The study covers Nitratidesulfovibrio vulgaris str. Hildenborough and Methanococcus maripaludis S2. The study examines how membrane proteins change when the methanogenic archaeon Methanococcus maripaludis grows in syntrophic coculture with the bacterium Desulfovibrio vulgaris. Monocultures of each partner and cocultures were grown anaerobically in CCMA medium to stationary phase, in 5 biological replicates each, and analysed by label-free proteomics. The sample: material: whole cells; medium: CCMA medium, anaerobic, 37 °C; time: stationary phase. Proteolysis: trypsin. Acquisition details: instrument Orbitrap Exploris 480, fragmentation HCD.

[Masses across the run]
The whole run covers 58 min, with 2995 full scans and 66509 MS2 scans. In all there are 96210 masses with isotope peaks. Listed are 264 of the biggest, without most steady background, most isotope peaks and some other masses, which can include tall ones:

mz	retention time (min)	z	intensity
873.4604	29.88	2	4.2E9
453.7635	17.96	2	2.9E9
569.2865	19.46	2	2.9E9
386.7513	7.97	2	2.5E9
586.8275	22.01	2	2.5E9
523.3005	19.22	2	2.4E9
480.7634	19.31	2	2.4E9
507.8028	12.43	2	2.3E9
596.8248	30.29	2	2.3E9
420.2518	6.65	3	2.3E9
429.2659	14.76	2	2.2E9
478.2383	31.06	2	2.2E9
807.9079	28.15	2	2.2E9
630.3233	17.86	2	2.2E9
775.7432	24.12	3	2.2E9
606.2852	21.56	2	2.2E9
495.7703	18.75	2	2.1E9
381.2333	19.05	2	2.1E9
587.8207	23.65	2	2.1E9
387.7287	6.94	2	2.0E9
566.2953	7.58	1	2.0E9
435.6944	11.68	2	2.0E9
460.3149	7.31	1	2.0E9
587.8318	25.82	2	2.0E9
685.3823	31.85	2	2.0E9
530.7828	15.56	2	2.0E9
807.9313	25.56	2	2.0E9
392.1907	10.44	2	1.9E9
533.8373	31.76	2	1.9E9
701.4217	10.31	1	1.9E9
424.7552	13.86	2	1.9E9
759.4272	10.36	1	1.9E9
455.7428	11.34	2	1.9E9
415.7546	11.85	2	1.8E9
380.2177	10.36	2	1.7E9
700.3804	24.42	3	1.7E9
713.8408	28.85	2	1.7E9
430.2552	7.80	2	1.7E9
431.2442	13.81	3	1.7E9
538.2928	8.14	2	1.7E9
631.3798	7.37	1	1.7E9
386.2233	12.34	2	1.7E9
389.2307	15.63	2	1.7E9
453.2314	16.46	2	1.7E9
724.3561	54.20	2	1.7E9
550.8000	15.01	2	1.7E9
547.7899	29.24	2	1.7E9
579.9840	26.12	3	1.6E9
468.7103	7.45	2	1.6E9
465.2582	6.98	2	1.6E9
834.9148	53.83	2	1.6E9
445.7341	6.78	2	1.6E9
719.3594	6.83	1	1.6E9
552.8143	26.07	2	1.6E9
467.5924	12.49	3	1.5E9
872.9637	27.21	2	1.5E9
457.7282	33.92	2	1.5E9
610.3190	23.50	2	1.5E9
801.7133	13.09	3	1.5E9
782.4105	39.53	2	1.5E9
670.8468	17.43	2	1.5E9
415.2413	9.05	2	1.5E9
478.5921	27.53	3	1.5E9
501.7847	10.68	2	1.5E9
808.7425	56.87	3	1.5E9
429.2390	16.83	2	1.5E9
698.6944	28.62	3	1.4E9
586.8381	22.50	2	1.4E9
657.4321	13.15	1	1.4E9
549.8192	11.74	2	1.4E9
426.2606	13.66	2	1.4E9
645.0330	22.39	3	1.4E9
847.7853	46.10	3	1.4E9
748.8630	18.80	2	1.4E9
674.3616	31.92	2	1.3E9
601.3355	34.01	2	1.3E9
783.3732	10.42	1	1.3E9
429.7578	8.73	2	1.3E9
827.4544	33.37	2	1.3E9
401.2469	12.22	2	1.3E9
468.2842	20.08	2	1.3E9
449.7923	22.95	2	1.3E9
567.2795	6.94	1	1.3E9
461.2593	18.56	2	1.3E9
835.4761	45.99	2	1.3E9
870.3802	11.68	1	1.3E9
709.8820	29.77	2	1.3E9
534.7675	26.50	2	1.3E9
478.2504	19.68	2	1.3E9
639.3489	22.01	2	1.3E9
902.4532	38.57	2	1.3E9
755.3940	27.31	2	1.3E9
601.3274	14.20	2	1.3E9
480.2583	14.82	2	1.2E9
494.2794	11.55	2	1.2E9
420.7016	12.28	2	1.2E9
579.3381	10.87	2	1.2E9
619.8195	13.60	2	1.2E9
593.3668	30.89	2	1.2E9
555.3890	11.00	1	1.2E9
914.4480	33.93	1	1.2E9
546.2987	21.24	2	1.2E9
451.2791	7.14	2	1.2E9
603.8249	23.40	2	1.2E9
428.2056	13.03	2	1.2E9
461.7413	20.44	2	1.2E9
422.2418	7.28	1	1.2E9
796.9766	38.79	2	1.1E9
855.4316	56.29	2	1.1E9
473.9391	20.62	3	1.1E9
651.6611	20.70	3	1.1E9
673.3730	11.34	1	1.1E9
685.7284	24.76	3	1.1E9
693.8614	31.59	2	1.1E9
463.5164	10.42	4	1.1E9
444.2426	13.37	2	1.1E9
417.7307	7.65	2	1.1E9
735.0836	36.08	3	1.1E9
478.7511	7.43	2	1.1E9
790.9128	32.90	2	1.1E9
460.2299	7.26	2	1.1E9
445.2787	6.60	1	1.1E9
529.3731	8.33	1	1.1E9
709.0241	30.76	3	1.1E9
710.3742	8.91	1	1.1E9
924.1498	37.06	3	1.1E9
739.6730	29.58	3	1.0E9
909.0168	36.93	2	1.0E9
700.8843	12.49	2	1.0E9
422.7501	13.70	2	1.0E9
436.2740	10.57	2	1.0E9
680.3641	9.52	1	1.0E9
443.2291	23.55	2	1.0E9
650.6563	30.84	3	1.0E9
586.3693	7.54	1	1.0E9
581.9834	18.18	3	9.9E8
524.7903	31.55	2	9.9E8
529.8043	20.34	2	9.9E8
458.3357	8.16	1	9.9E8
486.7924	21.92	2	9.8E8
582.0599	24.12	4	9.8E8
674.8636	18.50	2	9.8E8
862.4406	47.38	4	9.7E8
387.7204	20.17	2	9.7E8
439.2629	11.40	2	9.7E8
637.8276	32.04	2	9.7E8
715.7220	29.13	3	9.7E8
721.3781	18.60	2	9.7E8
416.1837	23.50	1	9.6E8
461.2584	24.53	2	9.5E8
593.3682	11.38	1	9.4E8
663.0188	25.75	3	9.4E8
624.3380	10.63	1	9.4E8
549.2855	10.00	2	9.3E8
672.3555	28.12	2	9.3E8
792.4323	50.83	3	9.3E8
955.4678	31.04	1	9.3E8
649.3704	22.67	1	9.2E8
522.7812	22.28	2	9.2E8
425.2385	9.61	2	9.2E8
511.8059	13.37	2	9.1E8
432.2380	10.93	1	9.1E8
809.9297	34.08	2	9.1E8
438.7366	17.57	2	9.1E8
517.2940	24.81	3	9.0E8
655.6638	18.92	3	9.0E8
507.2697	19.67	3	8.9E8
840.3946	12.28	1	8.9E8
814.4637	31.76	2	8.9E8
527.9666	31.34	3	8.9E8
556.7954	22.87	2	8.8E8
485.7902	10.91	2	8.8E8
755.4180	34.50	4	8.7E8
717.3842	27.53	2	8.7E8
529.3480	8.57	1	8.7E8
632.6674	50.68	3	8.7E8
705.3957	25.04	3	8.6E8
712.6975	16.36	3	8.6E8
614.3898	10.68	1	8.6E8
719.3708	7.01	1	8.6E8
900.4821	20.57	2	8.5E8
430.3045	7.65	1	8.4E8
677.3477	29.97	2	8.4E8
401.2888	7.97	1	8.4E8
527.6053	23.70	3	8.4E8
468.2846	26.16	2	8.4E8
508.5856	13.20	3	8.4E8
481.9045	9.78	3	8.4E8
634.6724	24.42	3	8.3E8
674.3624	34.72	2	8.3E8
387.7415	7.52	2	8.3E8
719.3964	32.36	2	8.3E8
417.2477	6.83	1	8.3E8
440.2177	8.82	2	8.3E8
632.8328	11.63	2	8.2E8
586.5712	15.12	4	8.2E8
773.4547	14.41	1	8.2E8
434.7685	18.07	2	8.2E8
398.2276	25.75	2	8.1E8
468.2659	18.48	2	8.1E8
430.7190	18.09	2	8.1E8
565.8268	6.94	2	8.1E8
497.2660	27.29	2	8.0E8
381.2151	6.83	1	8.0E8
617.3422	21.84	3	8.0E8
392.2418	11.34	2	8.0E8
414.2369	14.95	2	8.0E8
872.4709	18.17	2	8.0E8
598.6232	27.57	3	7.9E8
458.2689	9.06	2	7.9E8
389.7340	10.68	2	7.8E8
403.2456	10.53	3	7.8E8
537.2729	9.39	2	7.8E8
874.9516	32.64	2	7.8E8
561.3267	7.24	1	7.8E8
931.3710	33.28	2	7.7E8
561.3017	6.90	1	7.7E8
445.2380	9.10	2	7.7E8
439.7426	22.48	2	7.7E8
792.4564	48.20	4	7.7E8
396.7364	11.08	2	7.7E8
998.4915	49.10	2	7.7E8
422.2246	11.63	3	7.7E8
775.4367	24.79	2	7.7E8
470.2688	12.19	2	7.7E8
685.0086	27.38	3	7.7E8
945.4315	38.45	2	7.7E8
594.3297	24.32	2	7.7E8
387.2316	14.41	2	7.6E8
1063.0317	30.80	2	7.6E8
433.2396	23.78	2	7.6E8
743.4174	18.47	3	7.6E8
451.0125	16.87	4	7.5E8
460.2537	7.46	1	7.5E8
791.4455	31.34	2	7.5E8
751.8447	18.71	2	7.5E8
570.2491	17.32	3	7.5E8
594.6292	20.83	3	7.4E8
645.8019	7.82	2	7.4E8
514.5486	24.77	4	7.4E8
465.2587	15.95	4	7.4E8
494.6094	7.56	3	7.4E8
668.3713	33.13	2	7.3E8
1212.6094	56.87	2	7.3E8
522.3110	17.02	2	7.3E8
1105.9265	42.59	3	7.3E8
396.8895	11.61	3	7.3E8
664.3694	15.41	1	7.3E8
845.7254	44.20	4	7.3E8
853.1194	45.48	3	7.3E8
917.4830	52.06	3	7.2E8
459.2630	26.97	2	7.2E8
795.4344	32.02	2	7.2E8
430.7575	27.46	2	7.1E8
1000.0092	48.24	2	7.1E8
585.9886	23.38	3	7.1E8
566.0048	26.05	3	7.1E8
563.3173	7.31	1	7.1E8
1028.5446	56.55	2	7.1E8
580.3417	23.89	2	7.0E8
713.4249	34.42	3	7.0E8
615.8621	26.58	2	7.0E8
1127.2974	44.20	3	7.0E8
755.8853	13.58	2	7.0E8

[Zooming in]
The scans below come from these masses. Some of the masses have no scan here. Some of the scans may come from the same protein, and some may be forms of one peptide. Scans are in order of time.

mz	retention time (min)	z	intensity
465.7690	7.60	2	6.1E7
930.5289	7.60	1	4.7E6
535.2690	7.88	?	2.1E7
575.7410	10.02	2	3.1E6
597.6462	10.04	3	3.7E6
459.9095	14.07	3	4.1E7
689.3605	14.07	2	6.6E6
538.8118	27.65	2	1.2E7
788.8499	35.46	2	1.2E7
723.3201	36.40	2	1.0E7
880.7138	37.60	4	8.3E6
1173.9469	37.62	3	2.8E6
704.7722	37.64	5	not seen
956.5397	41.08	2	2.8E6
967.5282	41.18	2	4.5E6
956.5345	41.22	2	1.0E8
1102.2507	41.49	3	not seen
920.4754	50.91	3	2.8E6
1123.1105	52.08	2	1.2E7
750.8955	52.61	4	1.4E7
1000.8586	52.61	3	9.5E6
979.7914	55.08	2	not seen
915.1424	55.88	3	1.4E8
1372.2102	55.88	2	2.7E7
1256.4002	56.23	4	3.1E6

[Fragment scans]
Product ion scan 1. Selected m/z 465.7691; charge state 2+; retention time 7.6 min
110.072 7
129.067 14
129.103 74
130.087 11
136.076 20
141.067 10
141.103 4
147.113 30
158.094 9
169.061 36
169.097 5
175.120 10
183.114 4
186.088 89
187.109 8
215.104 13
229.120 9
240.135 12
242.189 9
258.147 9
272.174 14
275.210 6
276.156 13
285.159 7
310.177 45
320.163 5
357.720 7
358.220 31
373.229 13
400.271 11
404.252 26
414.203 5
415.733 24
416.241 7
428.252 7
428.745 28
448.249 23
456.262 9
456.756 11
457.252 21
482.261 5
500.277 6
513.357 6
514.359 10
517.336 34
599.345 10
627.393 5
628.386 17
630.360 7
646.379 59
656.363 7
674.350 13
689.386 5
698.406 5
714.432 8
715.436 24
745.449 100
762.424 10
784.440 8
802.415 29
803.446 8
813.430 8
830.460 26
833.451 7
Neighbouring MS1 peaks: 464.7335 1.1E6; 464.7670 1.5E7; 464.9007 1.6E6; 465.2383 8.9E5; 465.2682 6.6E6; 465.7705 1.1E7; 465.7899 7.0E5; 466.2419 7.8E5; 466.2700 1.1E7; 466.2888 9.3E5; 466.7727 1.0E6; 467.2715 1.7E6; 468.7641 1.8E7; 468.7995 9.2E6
Candidate peptides:
1. GQVEIKEK (confidence 99%)
Fragment assignments:
745.449 → y6
186.088 → b2
129.103 → y1-H2O
646.379 → y5
169.061 → b2-NH3
517.336 → y4
147.113 → y1
428.745 → y7-NH3^2
404.252 → y3
457.252 → p-NH3^2
373.229 → y6^2
276.156 → y2
130.087 → y1-NH3
242.189 → IK internal
258.147 → y2-H2O
229.120 → VE internal
158.094 → a2
285.159 → b3
428.252 → y7-H2O^2
500.277 → EIKE internal
414.203 → b4

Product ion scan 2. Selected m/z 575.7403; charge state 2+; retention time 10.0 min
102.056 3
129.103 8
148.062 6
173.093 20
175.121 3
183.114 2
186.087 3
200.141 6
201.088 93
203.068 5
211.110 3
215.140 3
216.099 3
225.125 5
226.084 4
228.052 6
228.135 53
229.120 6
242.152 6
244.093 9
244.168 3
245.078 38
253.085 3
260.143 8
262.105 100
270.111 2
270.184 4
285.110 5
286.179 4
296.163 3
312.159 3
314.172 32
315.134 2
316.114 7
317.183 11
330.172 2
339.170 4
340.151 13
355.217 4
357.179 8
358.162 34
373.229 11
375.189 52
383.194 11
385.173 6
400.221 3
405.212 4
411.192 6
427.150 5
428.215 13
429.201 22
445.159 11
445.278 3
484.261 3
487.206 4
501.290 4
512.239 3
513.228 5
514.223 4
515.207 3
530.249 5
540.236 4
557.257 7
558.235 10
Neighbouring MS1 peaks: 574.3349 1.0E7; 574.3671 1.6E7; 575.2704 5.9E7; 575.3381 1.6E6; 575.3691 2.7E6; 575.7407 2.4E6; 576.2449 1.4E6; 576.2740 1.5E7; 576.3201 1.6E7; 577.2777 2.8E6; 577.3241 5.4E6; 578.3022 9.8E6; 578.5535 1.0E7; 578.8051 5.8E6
Candidate peptides: not identified

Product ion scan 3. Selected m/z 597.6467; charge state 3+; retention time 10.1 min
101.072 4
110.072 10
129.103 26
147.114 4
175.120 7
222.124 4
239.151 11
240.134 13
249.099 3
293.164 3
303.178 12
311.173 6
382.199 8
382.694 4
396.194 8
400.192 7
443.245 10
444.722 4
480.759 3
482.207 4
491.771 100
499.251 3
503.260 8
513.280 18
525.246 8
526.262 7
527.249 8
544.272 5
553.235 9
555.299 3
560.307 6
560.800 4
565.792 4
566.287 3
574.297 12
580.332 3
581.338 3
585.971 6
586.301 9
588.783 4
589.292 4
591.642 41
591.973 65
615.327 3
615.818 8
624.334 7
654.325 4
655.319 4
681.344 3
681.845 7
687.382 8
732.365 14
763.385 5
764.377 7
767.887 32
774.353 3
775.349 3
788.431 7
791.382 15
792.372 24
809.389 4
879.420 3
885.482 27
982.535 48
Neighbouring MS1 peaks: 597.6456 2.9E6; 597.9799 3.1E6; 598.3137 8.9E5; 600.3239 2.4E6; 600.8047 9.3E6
Candidate peptides:
1. QKATDQHPPTLAAEQR (confidence 99%)
Fragment assignments:
491.771 → y9^2
591.973 → p-NH3^3
982.535 → y9
591.642 → p-H2O^3
767.887 → y14^2
885.482 → y8
792.372 → b7-NH3
791.382 → b7-H2O
732.365 → y13^2
240.134 → b2-NH3
574.297 → y5
303.178 → y2
239.151 → b2-H2O
110.072 → imm H
443.245 → y8^2
527.249 → b5-NH3
396.194 → b7-H2O^2
615.818 → y11-NH3^2
687.382 → y6
503.260 → y4
624.334 → y11^2
681.845 → y12^2
526.262 → b5-H2O
175.120 → y1
788.431 → y7
311.173 → b3-NH3
544.272 → b5
101.072 → a1
654.325 → b6-H2O
444.722 → b8-H2O^2
809.389 → b7
615.327 → y11-H2O^2

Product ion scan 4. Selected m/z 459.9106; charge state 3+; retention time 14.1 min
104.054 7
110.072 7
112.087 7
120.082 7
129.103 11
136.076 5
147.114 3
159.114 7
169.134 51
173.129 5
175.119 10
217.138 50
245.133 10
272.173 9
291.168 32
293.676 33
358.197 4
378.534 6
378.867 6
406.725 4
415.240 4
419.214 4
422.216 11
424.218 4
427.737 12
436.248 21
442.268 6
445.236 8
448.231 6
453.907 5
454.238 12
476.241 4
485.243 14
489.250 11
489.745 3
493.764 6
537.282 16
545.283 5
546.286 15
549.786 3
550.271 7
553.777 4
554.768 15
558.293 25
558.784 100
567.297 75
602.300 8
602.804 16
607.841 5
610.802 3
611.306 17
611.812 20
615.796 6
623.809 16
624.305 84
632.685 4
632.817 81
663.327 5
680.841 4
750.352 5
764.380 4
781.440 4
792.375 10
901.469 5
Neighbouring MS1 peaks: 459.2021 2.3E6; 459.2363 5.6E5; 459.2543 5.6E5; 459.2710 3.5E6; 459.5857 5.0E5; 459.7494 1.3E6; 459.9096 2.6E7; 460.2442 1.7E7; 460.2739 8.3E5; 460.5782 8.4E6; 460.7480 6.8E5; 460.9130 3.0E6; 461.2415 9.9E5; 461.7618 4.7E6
Candidate peptides:
1. LMFDRETGRPR (confidence 99%)
Fragment assignments:
558.784 → y9-NH3^2
624.305 → y10-NH3^2
632.817 → y10^2
567.297 → y9^2
217.138 → a2
293.676 → y5^2
558.293 → y9-H2O^2
436.248 → y7^2
623.809 → y10-H2O^2
485.243 → y8-NH3^2
454.238 → p-NH3^3
427.737 → y7-NH3^2
422.216 → y10^3
175.119 → y1
792.375 → b6
245.133 → b2
272.173 → y2
602.300 → b10^2
112.087 → imm R-NH3
120.082 → imm F
104.054 → imm M
493.764 → y8^2
378.867 → y9^3 iso1
378.534 → y9^3
453.907 → p-H2O^3
663.327 → b5
553.777 → b9^2
764.380 → a6
358.197 → y6^2

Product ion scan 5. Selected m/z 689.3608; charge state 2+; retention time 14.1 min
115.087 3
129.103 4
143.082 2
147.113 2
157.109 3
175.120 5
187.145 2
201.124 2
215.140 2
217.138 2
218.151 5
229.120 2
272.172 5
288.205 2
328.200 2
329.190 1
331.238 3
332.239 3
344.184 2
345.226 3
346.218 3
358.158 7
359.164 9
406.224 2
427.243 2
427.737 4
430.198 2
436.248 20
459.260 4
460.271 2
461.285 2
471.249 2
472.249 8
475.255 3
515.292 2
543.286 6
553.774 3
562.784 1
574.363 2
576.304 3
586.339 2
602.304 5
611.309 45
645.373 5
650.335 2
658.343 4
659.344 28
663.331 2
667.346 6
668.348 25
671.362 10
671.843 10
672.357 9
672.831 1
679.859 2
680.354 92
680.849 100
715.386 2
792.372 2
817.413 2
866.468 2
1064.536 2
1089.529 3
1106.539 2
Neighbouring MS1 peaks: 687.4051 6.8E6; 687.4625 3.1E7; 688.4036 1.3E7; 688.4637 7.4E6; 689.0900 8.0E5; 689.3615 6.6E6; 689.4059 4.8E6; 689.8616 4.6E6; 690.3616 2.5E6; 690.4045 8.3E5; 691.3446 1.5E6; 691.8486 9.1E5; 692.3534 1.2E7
The same neutral mass as scan 4, at another charge and at about the same time. The peaks in common include that scan's b5, b6, b9^2, b10^2, y1, y2 and y7^2.
Candidate peptides:
1. LMFDRETGRPR (confidence 98%)
Fragment assignments:
680.849 → p-NH3^2
680.354 → p-H2O^2
436.248 → y7^2
175.120 → y1
272.172 → y2
602.304 → b10^2
427.737 → y7-NH3^2
553.774 → b9^2
1089.529 → b9-NH3
157.109 → y1-H2O
1106.539 → b9
792.372 → b6
663.331 → b5
715.386 → y6
586.339 → y5
217.138 → a2
427.243 → y7-H2O^2

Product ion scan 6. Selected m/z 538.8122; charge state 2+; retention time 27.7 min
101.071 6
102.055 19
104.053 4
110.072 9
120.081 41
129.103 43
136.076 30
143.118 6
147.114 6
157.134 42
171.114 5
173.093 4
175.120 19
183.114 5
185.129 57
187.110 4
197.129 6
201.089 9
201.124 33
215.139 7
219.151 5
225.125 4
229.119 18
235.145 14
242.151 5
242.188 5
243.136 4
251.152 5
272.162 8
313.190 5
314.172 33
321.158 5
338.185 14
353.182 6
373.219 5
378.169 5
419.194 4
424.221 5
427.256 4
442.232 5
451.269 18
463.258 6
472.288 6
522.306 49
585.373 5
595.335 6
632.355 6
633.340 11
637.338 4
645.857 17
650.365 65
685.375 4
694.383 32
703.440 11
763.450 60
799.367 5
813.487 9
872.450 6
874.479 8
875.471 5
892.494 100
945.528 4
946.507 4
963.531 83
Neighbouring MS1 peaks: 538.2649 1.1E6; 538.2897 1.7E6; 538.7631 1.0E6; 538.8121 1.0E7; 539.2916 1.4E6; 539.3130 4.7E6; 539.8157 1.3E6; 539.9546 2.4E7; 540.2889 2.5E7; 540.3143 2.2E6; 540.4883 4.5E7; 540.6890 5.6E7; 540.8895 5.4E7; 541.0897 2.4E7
Candidate peptides:
1. IAELQALYR (confidence 99%)
Fragment assignments:
892.494 → y7
963.531 → y8
650.365 → y5
763.450 → y6
185.129 → b2
522.306 → y4
157.134 → a2
314.172 → b3
136.076 → imm Y
175.120 → y1
102.055 → imm E
451.269 → y3
338.185 → y2
633.340 → y5-NH3
201.089 → AE internal
874.479 → y7-H2O
215.139 → EL-CO internal
101.071 → imm Q
313.190 → LQA internal
442.232 → AELQ internal
242.151 → LQ internal
875.471 → y7-NH3
321.158 → y2-NH3
243.136 → EL internal
173.093 → AE-CO internal
427.256 → b4
946.507 → y8-NH3
225.125 → EL-H2O internal
945.528 → y8-H2O
Likely interfering peptide: YVDLIVTPR [z=2] - y3 373.219, b3 378.169, y4 472.288, y5 585.373, y7 813.487

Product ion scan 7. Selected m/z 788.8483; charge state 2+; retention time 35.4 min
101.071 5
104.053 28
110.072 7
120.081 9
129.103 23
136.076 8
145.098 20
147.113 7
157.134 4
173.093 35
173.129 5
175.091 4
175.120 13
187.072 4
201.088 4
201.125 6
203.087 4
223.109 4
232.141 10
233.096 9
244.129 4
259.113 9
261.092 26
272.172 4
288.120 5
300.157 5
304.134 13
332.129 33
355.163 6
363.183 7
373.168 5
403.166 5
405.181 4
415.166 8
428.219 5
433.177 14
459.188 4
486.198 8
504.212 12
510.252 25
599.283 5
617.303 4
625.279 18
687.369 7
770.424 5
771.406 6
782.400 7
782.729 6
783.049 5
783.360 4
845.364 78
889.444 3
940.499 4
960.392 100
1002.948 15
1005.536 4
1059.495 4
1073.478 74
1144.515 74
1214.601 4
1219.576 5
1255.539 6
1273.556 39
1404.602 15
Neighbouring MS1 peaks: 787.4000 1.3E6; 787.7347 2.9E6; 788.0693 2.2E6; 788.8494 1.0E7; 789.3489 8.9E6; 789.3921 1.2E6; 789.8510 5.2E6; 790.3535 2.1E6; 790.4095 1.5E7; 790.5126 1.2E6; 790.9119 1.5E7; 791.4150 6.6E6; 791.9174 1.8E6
Candidate peptides:
1. TAMEALDGYDFMGR (confidence 99%)
Fragment assignments:
960.392 → y8
845.364 → y7
1144.515 → y10
1073.478 → y9
1273.556 → y11
173.093 → b2
332.129 → AME internal
104.053 → imm M
261.092 → ME internal
510.252 → y4
145.098 → a2
625.279 → y5
1404.602 → y12
433.177 → b4
175.120 → y1
304.134 → b3
504.212 → b5
232.141 → y2
120.081 → imm F
233.096 → ME-CO internal
136.076 → imm Y
415.166 → b4-H2O
363.183 → y3
1255.539 → y11-H2O
599.283 → b6-H2O
300.157 → ALD internal
403.166 → AMEA internal
201.088 → EA internal
405.181 → a4
175.091 → AM-CO internal
203.087 → AM internal
617.303 → b6

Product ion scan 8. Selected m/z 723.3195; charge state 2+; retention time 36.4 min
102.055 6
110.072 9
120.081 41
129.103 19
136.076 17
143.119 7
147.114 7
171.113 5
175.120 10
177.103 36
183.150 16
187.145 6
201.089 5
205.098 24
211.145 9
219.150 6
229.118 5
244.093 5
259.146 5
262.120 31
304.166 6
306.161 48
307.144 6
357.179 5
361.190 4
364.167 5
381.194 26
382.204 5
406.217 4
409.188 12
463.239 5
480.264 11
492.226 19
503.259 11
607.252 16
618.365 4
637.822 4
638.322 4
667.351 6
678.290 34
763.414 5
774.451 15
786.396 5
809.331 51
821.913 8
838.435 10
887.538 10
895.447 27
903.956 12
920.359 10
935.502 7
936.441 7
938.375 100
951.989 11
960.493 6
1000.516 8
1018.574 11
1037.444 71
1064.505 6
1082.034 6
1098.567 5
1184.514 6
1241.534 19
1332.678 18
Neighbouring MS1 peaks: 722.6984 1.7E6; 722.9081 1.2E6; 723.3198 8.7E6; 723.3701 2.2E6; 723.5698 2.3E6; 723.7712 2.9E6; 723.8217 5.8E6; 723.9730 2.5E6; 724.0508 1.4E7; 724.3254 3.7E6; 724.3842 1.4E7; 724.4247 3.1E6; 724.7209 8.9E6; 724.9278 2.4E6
Candidate peptides:
1. GFGFVEMADADMR (confidence 99%)
Fragment assignments:
938.375 → y8
1037.444 → y9
809.331 → y7
306.161 → y2
120.081 → imm F
177.103 → a2
678.290 → y6
262.120 → b3
381.194 → a4
205.098 → b2
1241.534 → y11
492.226 → y4
607.252 → y5
409.188 → b4
175.120 → y1
920.359 → y8-H2O
102.055 → imm E
1184.514 → y10
304.166 → GFV internal
229.118 → VE internal
Likely interfering peptide: SKIVATSYDAEATLNELMGTGKPHYTAFISGPSR [z=5] - y5 503.259, y7 763.414, y9 935.502, y10 1098.567, y12 1332.678

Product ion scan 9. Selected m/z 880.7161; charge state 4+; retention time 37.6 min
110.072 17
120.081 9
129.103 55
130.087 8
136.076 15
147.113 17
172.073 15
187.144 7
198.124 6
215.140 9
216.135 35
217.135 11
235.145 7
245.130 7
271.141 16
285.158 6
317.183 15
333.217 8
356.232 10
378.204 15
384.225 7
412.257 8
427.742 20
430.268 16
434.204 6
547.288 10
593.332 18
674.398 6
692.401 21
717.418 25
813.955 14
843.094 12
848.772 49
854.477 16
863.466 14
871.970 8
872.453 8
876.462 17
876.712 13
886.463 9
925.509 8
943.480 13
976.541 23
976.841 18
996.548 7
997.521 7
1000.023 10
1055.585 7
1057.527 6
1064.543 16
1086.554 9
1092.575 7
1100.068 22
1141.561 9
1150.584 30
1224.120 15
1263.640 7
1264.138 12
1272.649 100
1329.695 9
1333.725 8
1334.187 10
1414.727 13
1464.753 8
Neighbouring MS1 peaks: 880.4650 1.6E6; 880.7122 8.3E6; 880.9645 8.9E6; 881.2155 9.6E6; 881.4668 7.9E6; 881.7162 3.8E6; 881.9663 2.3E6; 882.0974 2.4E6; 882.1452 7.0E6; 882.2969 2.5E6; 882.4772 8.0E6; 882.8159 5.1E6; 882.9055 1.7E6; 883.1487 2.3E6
Candidate peptides:
1. SKTLYVGNLPFTAEQEDVRDLFAAHGEVVSVK (confidence 99%)
Fragment assignments:
1272.649 → y23^2
129.103 → y1-H2O
848.772 → y23^3
216.135 → b2
1150.584 → y21^2
717.418 → y7
1100.068 → y20^2
692.401 → b6
427.742 → y8^2
593.332 → b5
147.113 → y1
110.072 → imm H
876.462 → p-NH3^4
1064.543 → y19^2
271.141 → VGN internal
854.477 → y8
430.268 → b4
136.076 → imm Y
317.183 → b3
1224.120 → y22^2
378.204 → TLY internal
172.073 → GN internal
813.955 → y15^2
863.466 → b8
876.712 → p-NH3^4 iso1
943.480 → y26^3
1414.727 → y26^2
1264.138 → y23-NH3^2
217.135 → PF-CO internal
1000.023 → y18^2
120.081 → imm F
215.140 → TL internal
886.463 → y24^3
925.509 → y9
412.257 → b4-H2O
130.087 → y1-NH3
333.217 → y3
187.144 → TL-CO internal
996.548 → y10
245.130 → PF internal
1263.640 → y23-H2O^2
384.225 → VGNL internal
1055.585 → b10-H2O
285.158 → GNL internal
198.124 → b2-H2O
434.204 → YVGN internal

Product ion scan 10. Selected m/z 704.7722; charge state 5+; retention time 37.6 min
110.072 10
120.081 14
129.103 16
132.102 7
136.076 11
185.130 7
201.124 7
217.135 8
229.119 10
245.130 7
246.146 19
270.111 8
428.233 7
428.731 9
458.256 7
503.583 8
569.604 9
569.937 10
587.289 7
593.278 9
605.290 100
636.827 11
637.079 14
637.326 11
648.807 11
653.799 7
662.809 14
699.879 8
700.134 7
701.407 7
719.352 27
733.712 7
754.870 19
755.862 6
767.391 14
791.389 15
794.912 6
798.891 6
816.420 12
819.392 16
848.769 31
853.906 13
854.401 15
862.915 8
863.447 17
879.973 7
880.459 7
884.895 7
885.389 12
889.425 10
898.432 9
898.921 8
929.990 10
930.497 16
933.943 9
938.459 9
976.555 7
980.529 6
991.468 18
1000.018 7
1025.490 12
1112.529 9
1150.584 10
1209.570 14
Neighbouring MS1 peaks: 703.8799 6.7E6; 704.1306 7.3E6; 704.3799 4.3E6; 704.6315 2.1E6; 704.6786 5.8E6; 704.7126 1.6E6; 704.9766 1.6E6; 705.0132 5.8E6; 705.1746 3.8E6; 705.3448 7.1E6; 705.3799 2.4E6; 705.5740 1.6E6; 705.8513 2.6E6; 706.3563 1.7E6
Same neutral mass as scan 9, at another charge and at about the same time. Recurring here: that scan's y18^2, y21^2 and y23^3.
Candidate peptides:
1. SKTLYVGNLPFTAEQEDVRDLFAAHGEVVSVK (confidence 60%)
Fragment assignments:
848.769 → y23^3
129.103 → y1-H2O
767.391 → y21^3
120.081 → imm F
816.420 → y22^3
136.076 → imm Y
1150.584 → y21^2
110.072 → imm H
938.459 → b17-H2O^2
1000.018 → y18^2
976.555 → b9
733.712 → y20^3
Likely interfering peptide: LSPSSFGFEPWR [z=2] - b2 201.124, y3 458.256, y6 791.389, y8 1025.490, y9 1112.529, y10 1209.570

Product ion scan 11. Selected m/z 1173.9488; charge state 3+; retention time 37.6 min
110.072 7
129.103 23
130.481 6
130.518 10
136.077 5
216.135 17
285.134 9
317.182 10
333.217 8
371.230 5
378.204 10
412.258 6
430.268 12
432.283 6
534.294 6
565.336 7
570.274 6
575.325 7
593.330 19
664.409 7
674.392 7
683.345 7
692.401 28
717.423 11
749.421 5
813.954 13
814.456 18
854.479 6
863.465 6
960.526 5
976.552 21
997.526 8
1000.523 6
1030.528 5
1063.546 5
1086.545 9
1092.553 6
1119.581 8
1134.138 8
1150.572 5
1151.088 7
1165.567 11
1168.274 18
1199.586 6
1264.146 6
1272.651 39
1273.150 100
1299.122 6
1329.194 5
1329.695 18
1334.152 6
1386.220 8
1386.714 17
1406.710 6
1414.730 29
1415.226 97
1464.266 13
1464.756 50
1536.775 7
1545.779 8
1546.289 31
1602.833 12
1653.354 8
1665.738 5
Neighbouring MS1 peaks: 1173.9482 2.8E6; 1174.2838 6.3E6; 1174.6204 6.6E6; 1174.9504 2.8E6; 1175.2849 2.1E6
The same neutral mass as scan 9, in a different charge state and at about the same time. Recurring here: scan 9's b8, y3, y7, y8, y15^2, y21^2, y23^2 and y26^2.
Candidate peptides:
1. SKTLYVGNLPFTAEQEDVRDLFAAHGEVVSVK (confidence 90%)
Fragment assignments:
1273.150 → y23^2 iso1
1272.651 → y23^2
1414.730 → y26^2
692.401 → b6
129.103 → y1-H2O
976.552 → b9
593.330 → b5
814.456 → y15^2 iso1
1168.274 → p-NH3^3
216.135 → b2
1386.714 → y25^2 iso1
1464.266 → y27^2
813.954 → y15^2
430.268 → b4
717.423 → y7
317.182 → b3
378.204 → TLY internal
1545.779 → y28^2
333.217 → y3
1386.220 → y25^2
664.409 → a6
565.336 → a5
575.325 → b5-H2O
110.072 → imm H
1536.775 → y28-H2O^2
674.392 → b6-H2O
412.258 → b4-H2O
863.465 → b8
854.479 → y8
432.283 → y4
1264.146 → y23-NH3^2
1150.572 → y21^2
1329.194 → y24^2
749.421 → b7
136.077 → imm Y

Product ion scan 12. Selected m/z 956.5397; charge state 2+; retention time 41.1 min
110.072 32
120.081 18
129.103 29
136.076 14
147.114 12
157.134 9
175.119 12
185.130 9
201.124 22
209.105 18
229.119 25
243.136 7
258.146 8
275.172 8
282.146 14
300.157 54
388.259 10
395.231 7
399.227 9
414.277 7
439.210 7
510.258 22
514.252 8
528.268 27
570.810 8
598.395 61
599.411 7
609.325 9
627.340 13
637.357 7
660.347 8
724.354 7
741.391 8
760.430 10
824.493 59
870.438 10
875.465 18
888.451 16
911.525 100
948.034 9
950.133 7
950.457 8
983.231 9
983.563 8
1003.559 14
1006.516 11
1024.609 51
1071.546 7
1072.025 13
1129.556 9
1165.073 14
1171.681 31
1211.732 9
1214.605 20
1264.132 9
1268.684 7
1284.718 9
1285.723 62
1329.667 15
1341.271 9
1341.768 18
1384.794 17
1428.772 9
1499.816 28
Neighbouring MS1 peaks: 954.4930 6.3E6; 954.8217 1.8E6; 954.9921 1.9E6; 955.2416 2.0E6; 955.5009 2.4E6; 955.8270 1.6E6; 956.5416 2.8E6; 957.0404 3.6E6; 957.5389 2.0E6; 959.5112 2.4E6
Candidate peptides:
1. EVALDVNFISPEPLLQK (confidence 90%)
Fragment assignments:
911.525 → y8
1285.723 → y11
598.395 → y5
824.493 → y7
300.157 → b3
1024.609 → y9
1171.681 → y10
129.103 → y1-H2O
1499.816 → y13
528.268 → b5
229.119 → b2
510.258 → b5-H2O
201.124 → a2
120.081 → imm F
1384.794 → y12
888.451 → b8
282.146 → b3-H2O
627.340 → b6
147.114 → y1
870.438 → b8-H2O
388.259 → y3
157.134 → AL-CO internal
399.227 → VALD internal
609.325 → b6-H2O
185.130 → AL internal
258.146 → y2-NH3
275.172 → y2
395.231 → b4-H2O
1268.684 → y11-NH3
1071.546 → b10-NH3
724.354 → b7-NH3

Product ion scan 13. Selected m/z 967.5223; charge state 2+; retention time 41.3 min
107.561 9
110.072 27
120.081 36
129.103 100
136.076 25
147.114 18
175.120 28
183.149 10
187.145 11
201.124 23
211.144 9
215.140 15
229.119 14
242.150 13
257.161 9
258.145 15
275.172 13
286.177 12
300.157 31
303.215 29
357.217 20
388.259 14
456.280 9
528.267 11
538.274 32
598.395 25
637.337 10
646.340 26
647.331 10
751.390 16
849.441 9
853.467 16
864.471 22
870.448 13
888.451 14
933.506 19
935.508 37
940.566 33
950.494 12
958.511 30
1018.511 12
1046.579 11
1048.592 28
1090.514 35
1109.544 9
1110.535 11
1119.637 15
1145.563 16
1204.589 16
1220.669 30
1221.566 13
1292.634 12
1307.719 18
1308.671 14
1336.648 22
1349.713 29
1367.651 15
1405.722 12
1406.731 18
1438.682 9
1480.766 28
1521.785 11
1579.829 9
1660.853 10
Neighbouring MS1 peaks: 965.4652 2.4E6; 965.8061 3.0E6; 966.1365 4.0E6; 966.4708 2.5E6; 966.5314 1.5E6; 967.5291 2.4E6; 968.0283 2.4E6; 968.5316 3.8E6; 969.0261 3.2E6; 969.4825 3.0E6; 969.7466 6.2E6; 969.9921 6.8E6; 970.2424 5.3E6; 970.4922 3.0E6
Relative to scan 12, the neutral mass is about 21.97 Da heavier. Recurring here: scan 12's b2, b3, b5, b8, y1, y2, y3 and y5. Moved by the same mass: that scan's y8 to 933.506.
Candidate peptides:
1. EVALDVNFISPEPLLQK + a sodium ion in place of a proton (+21.982 Da) (site open) (confidence 90%)
Fragment assignments:
129.103 → y1-H2O
120.081 → imm F
300.157 → b3
958.511 → p-H2O^2
598.395 → y5
201.124 → a2
1336.648 → b12
933.506 → y8
147.114 → y1
853.467 → y15^2
258.145 → y2-NH3
388.259 → y3
229.119 → b2
888.451 → b8
870.448 → b8-H2O
275.172 → y2
528.267 → b5
257.161 → y2-H2O

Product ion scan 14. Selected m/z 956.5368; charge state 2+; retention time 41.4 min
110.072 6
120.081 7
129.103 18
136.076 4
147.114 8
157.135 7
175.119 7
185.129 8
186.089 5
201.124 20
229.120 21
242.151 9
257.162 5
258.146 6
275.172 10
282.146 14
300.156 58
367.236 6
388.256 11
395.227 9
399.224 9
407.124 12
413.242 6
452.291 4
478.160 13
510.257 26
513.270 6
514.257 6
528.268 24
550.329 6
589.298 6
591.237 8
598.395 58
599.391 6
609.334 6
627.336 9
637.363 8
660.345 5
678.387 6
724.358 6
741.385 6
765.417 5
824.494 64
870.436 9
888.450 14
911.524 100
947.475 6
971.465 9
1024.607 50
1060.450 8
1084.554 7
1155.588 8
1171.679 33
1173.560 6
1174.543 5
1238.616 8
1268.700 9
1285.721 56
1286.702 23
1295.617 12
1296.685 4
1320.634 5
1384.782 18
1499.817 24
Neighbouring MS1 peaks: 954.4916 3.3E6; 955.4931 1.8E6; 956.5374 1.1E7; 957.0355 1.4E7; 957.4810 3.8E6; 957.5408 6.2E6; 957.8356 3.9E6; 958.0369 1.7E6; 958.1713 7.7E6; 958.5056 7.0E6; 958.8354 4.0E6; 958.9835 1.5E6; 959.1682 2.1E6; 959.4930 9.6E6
The same precursor as scan 12 and at about the same time. Recurring here: that scan's y5, y7, y8, y9, y10, y11, y12 and y13.
Candidate peptides:
1. EVALDVNFISPEPLLQK (confidence 99%)
Fragment assignments:
911.524 → y8
824.494 → y7
300.156 → b3
598.395 → y5
1285.721 → y11
1024.607 → y9
1171.679 → y10
510.257 → b5-H2O
1499.817 → y13
528.268 → b5
229.120 → b2
201.124 → a2
1384.782 → y12
129.103 → y1-H2O
888.450 → b8
282.146 → b3-H2O
388.256 → y3
275.172 → y2
399.224 → VALD internal
870.436 → b8-H2O
1268.700 → y11-NH3
627.336 → b6
242.151 → LQ internal
395.227 → b4-H2O
185.129 → AL internal
147.114 → y1
120.081 → imm F
157.135 → AL-CO internal
609.334 → b6-H2O
413.242 → b4
550.329 → PEPLL internal
258.146 → y2-NH3
678.387 → PEPLLQ internal
724.358 → b7-NH3
741.385 → b7
257.162 → y2-H2O
452.291 → PLLQ internal

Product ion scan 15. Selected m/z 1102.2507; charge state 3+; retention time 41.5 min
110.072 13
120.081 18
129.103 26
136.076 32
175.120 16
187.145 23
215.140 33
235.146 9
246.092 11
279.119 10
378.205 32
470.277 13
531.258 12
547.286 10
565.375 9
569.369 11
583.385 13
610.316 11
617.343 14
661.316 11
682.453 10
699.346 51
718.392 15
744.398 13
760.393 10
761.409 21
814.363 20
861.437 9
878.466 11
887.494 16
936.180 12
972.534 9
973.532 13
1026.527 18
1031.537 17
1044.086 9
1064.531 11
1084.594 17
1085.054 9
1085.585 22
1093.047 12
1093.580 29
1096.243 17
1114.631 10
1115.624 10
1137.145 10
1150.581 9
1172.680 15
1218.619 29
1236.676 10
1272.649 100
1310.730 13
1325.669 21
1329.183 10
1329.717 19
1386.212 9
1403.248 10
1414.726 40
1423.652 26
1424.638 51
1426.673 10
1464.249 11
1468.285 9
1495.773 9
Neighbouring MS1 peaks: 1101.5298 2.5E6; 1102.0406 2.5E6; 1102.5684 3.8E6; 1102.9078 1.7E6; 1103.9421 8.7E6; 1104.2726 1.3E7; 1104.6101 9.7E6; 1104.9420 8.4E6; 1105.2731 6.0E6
Against scan 11, the neutral mass is about 215.09 Da lighter. Shared peaks include that scan's y21^2, y23^2, y24^2, y25^2, y26^2 and y27^2.
Candidate peptides:
1. TLYVGNLPFTAEQEDVRDLFAAHGEVVSVK (confidence 90%)
Fragment assignments:
1272.649 → y23^2
1414.726 → y26^2
215.140 → b2
136.076 → imm Y
378.205 → b3
129.103 → y1-H2O
187.145 → a2
761.409 → b7
120.081 → imm F
1096.243 → p-H2O^3
110.072 → imm H
744.398 → b7-NH3
1464.249 → y27^2
1064.531 → y19^2
1329.183 → y24^2
1150.581 → y21^2
1386.212 → y25^2

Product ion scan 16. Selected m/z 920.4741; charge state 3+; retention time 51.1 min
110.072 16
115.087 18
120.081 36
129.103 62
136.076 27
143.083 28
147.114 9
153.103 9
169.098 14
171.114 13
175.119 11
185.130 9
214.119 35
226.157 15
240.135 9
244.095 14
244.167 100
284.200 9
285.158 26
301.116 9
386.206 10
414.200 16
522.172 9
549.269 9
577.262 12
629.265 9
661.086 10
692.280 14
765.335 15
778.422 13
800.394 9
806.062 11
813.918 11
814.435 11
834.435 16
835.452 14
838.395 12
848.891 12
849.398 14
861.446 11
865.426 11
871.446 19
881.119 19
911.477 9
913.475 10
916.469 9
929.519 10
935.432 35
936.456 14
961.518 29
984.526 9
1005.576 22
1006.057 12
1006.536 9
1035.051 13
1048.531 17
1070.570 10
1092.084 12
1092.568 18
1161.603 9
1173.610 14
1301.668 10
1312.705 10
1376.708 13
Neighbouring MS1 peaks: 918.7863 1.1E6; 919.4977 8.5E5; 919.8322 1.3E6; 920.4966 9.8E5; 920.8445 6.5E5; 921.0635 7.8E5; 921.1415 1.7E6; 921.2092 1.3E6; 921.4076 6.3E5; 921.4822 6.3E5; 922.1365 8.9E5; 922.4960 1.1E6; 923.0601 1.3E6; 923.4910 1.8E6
Candidate peptides:
1. LGNEYNFPVVHLSQLLGLAM(ox)GMDPK (confidence 60%)
2. LGNEYNFPVVHLSQLLGLAMGM(ox)DPK (confidence 40%)
Same sequence; the site is what is uncertain.
Fragment assignments for the first candidate:
244.167 → y2
129.103 → y1-H2O
120.081 → imm F
935.432 → b8
961.518 → y18^2
136.076 → imm Y
285.158 → b3
1048.531 → y10
414.200 → b4
110.072 → imm H
765.335 → y7
226.157 → y2-H2O
244.095 → NE internal
1173.610 → y21^2
1035.051 → y19^2
171.114 → b2
1376.708 → y13
577.262 → b5
1092.084 → y20^2
838.395 → b7
813.918 → y15^2
929.519 → y18-CH4SO^2
1312.705 → y13-CH4SO
386.206 → a4
301.116 → GNE internal
284.200 → LLG internal
147.114 → y1
984.526 → y10-CH4SO
549.269 → a5
1161.603 → y11
185.130 → LA internal
153.103 → b2-H2O

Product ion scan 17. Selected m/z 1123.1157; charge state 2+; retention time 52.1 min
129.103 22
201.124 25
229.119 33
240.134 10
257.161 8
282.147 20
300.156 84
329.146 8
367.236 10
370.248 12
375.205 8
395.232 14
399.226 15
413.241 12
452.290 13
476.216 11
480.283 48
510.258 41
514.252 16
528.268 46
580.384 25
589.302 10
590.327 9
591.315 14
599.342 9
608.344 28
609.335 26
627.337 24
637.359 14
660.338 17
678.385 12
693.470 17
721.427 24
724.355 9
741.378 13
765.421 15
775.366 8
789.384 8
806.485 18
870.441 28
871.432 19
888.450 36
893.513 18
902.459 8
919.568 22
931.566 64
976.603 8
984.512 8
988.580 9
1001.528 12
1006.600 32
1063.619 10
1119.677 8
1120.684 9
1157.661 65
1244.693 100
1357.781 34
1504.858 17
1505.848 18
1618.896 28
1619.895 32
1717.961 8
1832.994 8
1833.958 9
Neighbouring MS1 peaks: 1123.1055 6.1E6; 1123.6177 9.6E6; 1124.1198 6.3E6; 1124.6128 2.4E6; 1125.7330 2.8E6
Against scan 12, the neutral mass is about 333.15 Da heavier. Recurring here: that scan's b2, b3, b5, b6 and b8. Shifted by that mass: that scan's y3 to 721.427 (y6 here), y5 to 931.566 (y8 here), y7 to 1157.661 (y10 here), y8 to 1244.693 (y11 here), y9 to 1357.781 (y12 here).
Candidate peptides:
1. EVALDVNFISPEPLLQKLGY (confidence 99%)
Fragment assignments:
1244.693 → y11
300.156 → b3
1157.661 → y10
931.566 → y8
480.283 → y4
528.268 → b5
510.258 → b5-H2O
888.450 → b8
1357.781 → y12
229.119 → b2
1619.895 → y14 iso1
608.344 → y5
1618.896 → y14
870.441 → b8-H2O
201.124 → a2
580.384 → PLLQK internal
721.427 → y6
627.337 → b6
282.147 → b3-H2O
1505.848 → y13 iso1
693.470 → PLLQKL internal
1504.858 → y13
399.226 → VALD internal
591.315 → y5-NH3
395.232 → b4-H2O
741.378 → b7
452.290 → PLLQ internal
370.248 → LQK internal
678.385 → PEPLLQ internal
413.241 → b4
1001.528 → b9
476.216 → DVNF internal
724.355 → b7-NH3
599.342 → a6
1832.994 → y16
375.205 → NFI internal
1717.961 → y15
329.146 → DVN internal
257.161 → QK internal
984.512 → b9-NH3

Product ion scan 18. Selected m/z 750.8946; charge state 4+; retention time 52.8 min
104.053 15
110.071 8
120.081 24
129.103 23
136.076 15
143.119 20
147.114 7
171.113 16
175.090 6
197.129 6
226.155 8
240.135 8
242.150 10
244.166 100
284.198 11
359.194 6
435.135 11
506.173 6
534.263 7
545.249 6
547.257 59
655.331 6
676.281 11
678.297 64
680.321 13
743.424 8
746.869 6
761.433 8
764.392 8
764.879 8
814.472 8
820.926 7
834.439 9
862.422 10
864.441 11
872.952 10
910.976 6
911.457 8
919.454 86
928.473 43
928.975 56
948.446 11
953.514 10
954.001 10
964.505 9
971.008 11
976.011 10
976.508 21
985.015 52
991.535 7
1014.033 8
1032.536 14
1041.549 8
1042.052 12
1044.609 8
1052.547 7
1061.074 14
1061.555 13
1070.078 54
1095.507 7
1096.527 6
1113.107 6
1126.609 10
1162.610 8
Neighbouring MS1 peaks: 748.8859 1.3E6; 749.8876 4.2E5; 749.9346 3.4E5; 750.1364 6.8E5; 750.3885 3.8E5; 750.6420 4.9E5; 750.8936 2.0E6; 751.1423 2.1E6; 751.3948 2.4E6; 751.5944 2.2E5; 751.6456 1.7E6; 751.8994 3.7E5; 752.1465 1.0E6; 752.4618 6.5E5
Candidate peptides:
1. EKLGNEYNFPVVHLSQLLGLAMGMDPK (confidence 99%)
Fragment assignments:
244.166 → y2
919.454 → y9
678.297 → y6
547.257 → y5
928.975 → b16^2 iso1
1070.078 → b19^2
985.015 → b17^2
928.473 → b16^2
120.081 → imm F
129.103 → y1-H2O
976.508 → b17-NH3^2
143.119 → LG-CO internal
171.113 → LG internal
136.076 → imm Y
104.053 → imm M
1061.074 → b19-H2O^2
1032.536 → y10
1061.555 → b19-NH3^2
1042.052 → b18^2 iso1
864.441 → b15^2
284.198 → LLG internal
435.135 → MGMD internal
948.446 → b8
953.514 → y18^2
976.011 → b17-H2O^2
862.422 → y8
242.150 → QL internal
1126.609 → b20^2
1041.549 → b18^2
764.392 → b13^2
226.155 → y2-H2O
240.135 → b2-H2O
110.071 → imm H
820.926 → b14^2
147.114 → y1
1095.507 → b9
197.129 → PV internal
359.194 → y3

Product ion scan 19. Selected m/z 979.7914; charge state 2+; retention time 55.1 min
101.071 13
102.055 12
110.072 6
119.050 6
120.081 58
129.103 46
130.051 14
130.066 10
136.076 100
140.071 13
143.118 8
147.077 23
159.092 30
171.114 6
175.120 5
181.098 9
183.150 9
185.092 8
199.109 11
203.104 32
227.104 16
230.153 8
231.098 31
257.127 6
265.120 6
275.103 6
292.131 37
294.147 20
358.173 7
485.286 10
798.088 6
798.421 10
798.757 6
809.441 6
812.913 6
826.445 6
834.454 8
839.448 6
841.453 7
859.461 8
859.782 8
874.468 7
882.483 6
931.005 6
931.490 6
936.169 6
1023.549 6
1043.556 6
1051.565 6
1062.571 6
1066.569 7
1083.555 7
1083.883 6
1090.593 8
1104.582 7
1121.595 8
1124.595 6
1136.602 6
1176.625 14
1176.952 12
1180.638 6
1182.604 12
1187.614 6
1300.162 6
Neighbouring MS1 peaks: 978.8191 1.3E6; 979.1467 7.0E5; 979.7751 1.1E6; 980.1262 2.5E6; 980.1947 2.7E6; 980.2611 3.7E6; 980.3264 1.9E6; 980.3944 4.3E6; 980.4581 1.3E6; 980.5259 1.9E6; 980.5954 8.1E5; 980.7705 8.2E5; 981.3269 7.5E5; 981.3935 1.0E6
Candidate peptides: no reliable match

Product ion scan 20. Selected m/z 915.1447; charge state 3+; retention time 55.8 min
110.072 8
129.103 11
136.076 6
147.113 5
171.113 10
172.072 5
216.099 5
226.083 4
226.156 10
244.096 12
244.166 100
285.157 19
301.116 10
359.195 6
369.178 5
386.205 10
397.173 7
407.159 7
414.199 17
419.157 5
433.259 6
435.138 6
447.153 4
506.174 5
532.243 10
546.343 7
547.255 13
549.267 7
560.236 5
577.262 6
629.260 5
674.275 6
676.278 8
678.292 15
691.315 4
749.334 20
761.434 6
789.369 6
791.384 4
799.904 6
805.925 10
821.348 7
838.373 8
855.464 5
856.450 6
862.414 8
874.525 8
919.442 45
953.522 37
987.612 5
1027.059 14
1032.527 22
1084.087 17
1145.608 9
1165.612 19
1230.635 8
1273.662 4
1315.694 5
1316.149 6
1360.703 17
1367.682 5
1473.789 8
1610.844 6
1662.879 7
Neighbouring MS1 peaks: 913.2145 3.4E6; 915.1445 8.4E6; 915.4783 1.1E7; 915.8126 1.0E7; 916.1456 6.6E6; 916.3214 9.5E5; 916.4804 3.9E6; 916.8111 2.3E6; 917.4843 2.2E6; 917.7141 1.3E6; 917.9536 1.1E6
Compared with scan 18, the neutral mass is about 257.14 Da lighter. Recurring here: scan 18's y2, y3, y5, y6, y8, y9, y10 and y18^2. Shifted by that mass, divided by the ion's charge: scan 18's b8 to 691.315 (b6 here), b9 to 838.373 (b7 here), b16^2 to 799.904 (b14^2 here), b17^2 to 856.450 (b15^2 here).
Candidate peptides:
1. LGNEYNFPVVHLSQLLGLAMGMDPK (confidence 99%)
Fragment assignments:
244.166 → y2
919.442 → y9
953.522 → y18^2
1032.527 → y10
749.334 → y7
285.157 → b3
1165.612 → y21^2
1360.703 → y13
1084.087 → y20^2
414.199 → b4
678.292 → y6
1027.059 → y19^2
547.255 → y5
244.096 → NE internal
129.103 → y1-H2O
805.925 → y15^2
226.156 → y2-H2O
301.116 → GNE internal
171.113 → b2
386.205 → a4
1145.608 → y11
110.072 → imm H
838.373 → b7
862.414 → y8
1473.789 → y14
546.343 → PVVHL internal
821.348 → b7-NH3
397.173 → b4-NH3
407.159 → NEY internal
549.267 → a5
1610.844 → y15
433.259 → PVVH internal
674.275 → b6-NH3
856.450 → b15^2
577.262 → b5
435.138 → MGMD internal
359.195 → y3
136.076 → imm Y
799.904 → b14^2
560.236 → b5-NH3
216.099 → SQ internal
855.464 → y16^2
172.072 → GN internal
147.113 → y1
226.083 → NE-H2O internal
791.384 → b14-NH3^2
1273.662 → y12
691.315 → b6

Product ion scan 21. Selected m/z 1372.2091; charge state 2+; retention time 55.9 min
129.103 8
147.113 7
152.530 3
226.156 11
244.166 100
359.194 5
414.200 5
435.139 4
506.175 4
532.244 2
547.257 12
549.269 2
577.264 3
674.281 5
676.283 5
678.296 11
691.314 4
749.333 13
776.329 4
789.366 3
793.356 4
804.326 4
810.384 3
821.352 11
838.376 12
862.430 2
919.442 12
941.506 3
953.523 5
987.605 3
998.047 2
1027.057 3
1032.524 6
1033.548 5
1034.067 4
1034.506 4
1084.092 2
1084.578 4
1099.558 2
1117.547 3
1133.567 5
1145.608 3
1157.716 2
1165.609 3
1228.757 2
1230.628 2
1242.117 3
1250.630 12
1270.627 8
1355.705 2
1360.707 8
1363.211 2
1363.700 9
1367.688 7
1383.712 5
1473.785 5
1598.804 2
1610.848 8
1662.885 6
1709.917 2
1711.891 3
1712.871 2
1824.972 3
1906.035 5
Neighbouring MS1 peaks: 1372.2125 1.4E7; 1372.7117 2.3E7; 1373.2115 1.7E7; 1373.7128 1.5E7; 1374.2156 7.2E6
Same neutral mass as scan 20, at another charge and at about the same time. Recurring here: scan 20's y10, y11, y13, y14, y15, y18^2, y19^2 and y21^2.
Candidate peptides:
1. LGNEYNFPVVHLSQLLGLAMGMDPK (confidence 99%)
Fragment assignments:
244.166 → y2
749.333 → y7
838.376 → b7
919.442 → y9
547.257 → y5
1250.630 → b23^2
226.156 → y2-H2O
678.296 → y6
821.352 → b7-NH3
1363.700 → p-NH3^2
1610.848 → y15
1270.627 → b11
129.103 → y1-H2O
1360.707 → y13
147.113 → y1
1032.524 → y10
674.281 → b6-NH3
1383.712 → b12
359.194 → y3
953.523 → y18^2
1133.567 → b10
1906.035 → y18
1473.785 → y14
414.200 → b4
691.314 → b6
435.139 → MGMD internal
1034.506 → b9
1027.057 → y19^2
1145.608 → y11
1711.891 → b15
577.264 → b5
1824.972 → b16
1165.609 → y21^2
941.506 → b17^2
810.384 → a7
1242.117 → b23-NH3^2
549.269 → a5
1709.917 → y16
1363.211 → p-H2O^2
998.047 → b18^2
1598.804 → b14

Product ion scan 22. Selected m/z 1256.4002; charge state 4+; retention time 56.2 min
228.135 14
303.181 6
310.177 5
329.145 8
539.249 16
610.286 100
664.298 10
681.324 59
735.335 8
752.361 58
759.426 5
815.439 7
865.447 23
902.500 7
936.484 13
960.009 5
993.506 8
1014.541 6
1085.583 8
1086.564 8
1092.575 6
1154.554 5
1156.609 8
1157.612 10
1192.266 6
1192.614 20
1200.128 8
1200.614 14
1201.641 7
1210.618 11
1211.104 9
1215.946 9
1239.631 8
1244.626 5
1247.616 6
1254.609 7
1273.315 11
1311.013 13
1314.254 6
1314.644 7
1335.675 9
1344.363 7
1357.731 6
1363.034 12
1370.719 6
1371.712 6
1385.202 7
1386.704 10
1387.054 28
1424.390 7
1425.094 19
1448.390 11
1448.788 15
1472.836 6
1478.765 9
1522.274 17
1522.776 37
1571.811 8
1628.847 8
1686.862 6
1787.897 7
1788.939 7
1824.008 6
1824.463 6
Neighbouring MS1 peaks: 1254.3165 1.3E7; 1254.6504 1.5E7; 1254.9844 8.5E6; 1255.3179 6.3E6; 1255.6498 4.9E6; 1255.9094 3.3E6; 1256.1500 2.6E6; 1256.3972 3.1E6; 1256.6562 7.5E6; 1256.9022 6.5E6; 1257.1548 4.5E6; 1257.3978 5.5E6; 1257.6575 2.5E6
Candidate peptides: unknown

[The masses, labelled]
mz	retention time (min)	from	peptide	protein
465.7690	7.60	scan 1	GQVEIKEK	hdrB2
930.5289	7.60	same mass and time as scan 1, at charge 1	GQVEIKEK	hdrB2
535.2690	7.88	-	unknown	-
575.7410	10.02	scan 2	unknown	-
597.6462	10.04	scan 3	QKATDQHPPTLAAEQR	Lysozyme inhibitor LprI-like N-terminal domain-containing protein (Q72AY8)
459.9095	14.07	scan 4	LMFDRETGRPR	RNA-binding protein (Q72CM6)
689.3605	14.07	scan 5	LMFDRETGRPR	RNA-binding protein (Q72CM6)
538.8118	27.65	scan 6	IAELQALYR	Lysozyme inhibitor LprI-like N-terminal domain-containing protein (Q72AY8)
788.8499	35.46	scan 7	TAMEALDGYDFMGR	RNA-binding protein (Q72CM6)
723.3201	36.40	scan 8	GFGFVEMADADMR	RNA-binding protein (Q72CM6)
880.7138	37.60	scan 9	SKTLYVGNLPFTAEQEDVRDLFAAHGEVVSVK	RNA-binding protein (Q72CM6)
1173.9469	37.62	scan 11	SKTLYVGNLPFTAEQEDVRDLFAAHGEVVSVK	RNA-binding protein (Q72CM6)
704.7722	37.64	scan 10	SKTLYVGNLPFTAEQEDVRDLFAAHGEVVSVK (uncertain)	RNA-binding protein (Q72CM6), if the peptide is right
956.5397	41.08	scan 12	EVALDVNFISPEPLLQK	hdrB2
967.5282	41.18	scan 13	EVALDVNFISPEPLLQK + a sodium ion in place of a proton (+21.982 Da) (site open)	hdrB2
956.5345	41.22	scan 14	EVALDVNFISPEPLLQK	hdrB2
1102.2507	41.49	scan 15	TLYVGNLPFTAEQEDVRDLFAAHGEVVSVK	RNA-binding protein (Q72CM6)
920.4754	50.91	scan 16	LGNEYNFPVVHLSQLLGLAM(ox)GMDPK (site uncertain)	hdrB2
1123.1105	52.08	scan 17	EVALDVNFISPEPLLQKLGY	hdrB2
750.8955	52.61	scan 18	EKLGNEYNFPVVHLSQLLGLAMGMDPK	hdrB2
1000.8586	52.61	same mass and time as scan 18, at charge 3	EKLGNEYNFPVVHLSQLLGLAMGMDPK	hdrB2
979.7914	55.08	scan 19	unknown	-
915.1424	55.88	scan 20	LGNEYNFPVVHLSQLLGLAMGMDPK	hdrB2
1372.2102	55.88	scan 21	LGNEYNFPVVHLSQLLGLAMGMDPK	hdrB2
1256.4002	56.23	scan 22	unknown	-

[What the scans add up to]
- Scans 1, 12, 13, 14, 16, 17, 18, 20 and 21: 5 peptides of H(2)/formate:CoB-CoM heterodisulfide,ferredoxin reductase subunit B2 (hdrB2, Q6LYD8, Methanococcus maripaludis). These scans cover residues 241-293 of its 293 residues.
- Scans 3 and 6: 2 peptides of Lysozyme inhibitor LprI-like N-terminal domain-containing protein (DVU_1852, Q72AY8, Nitratidesulfovibrio vulgaris). These scans cover residues 71-86 and 113-121 of its 203 residues.
- Scans 4, 5, 7, 8, 9, 11 and 15: 5 peptides of RNA-binding protein (DVU_1257, Q72CM6, Nitratidesulfovibrio vulgaris). These scans cover residues 2-71 of its 90 residues. Scan 10 may belong here too.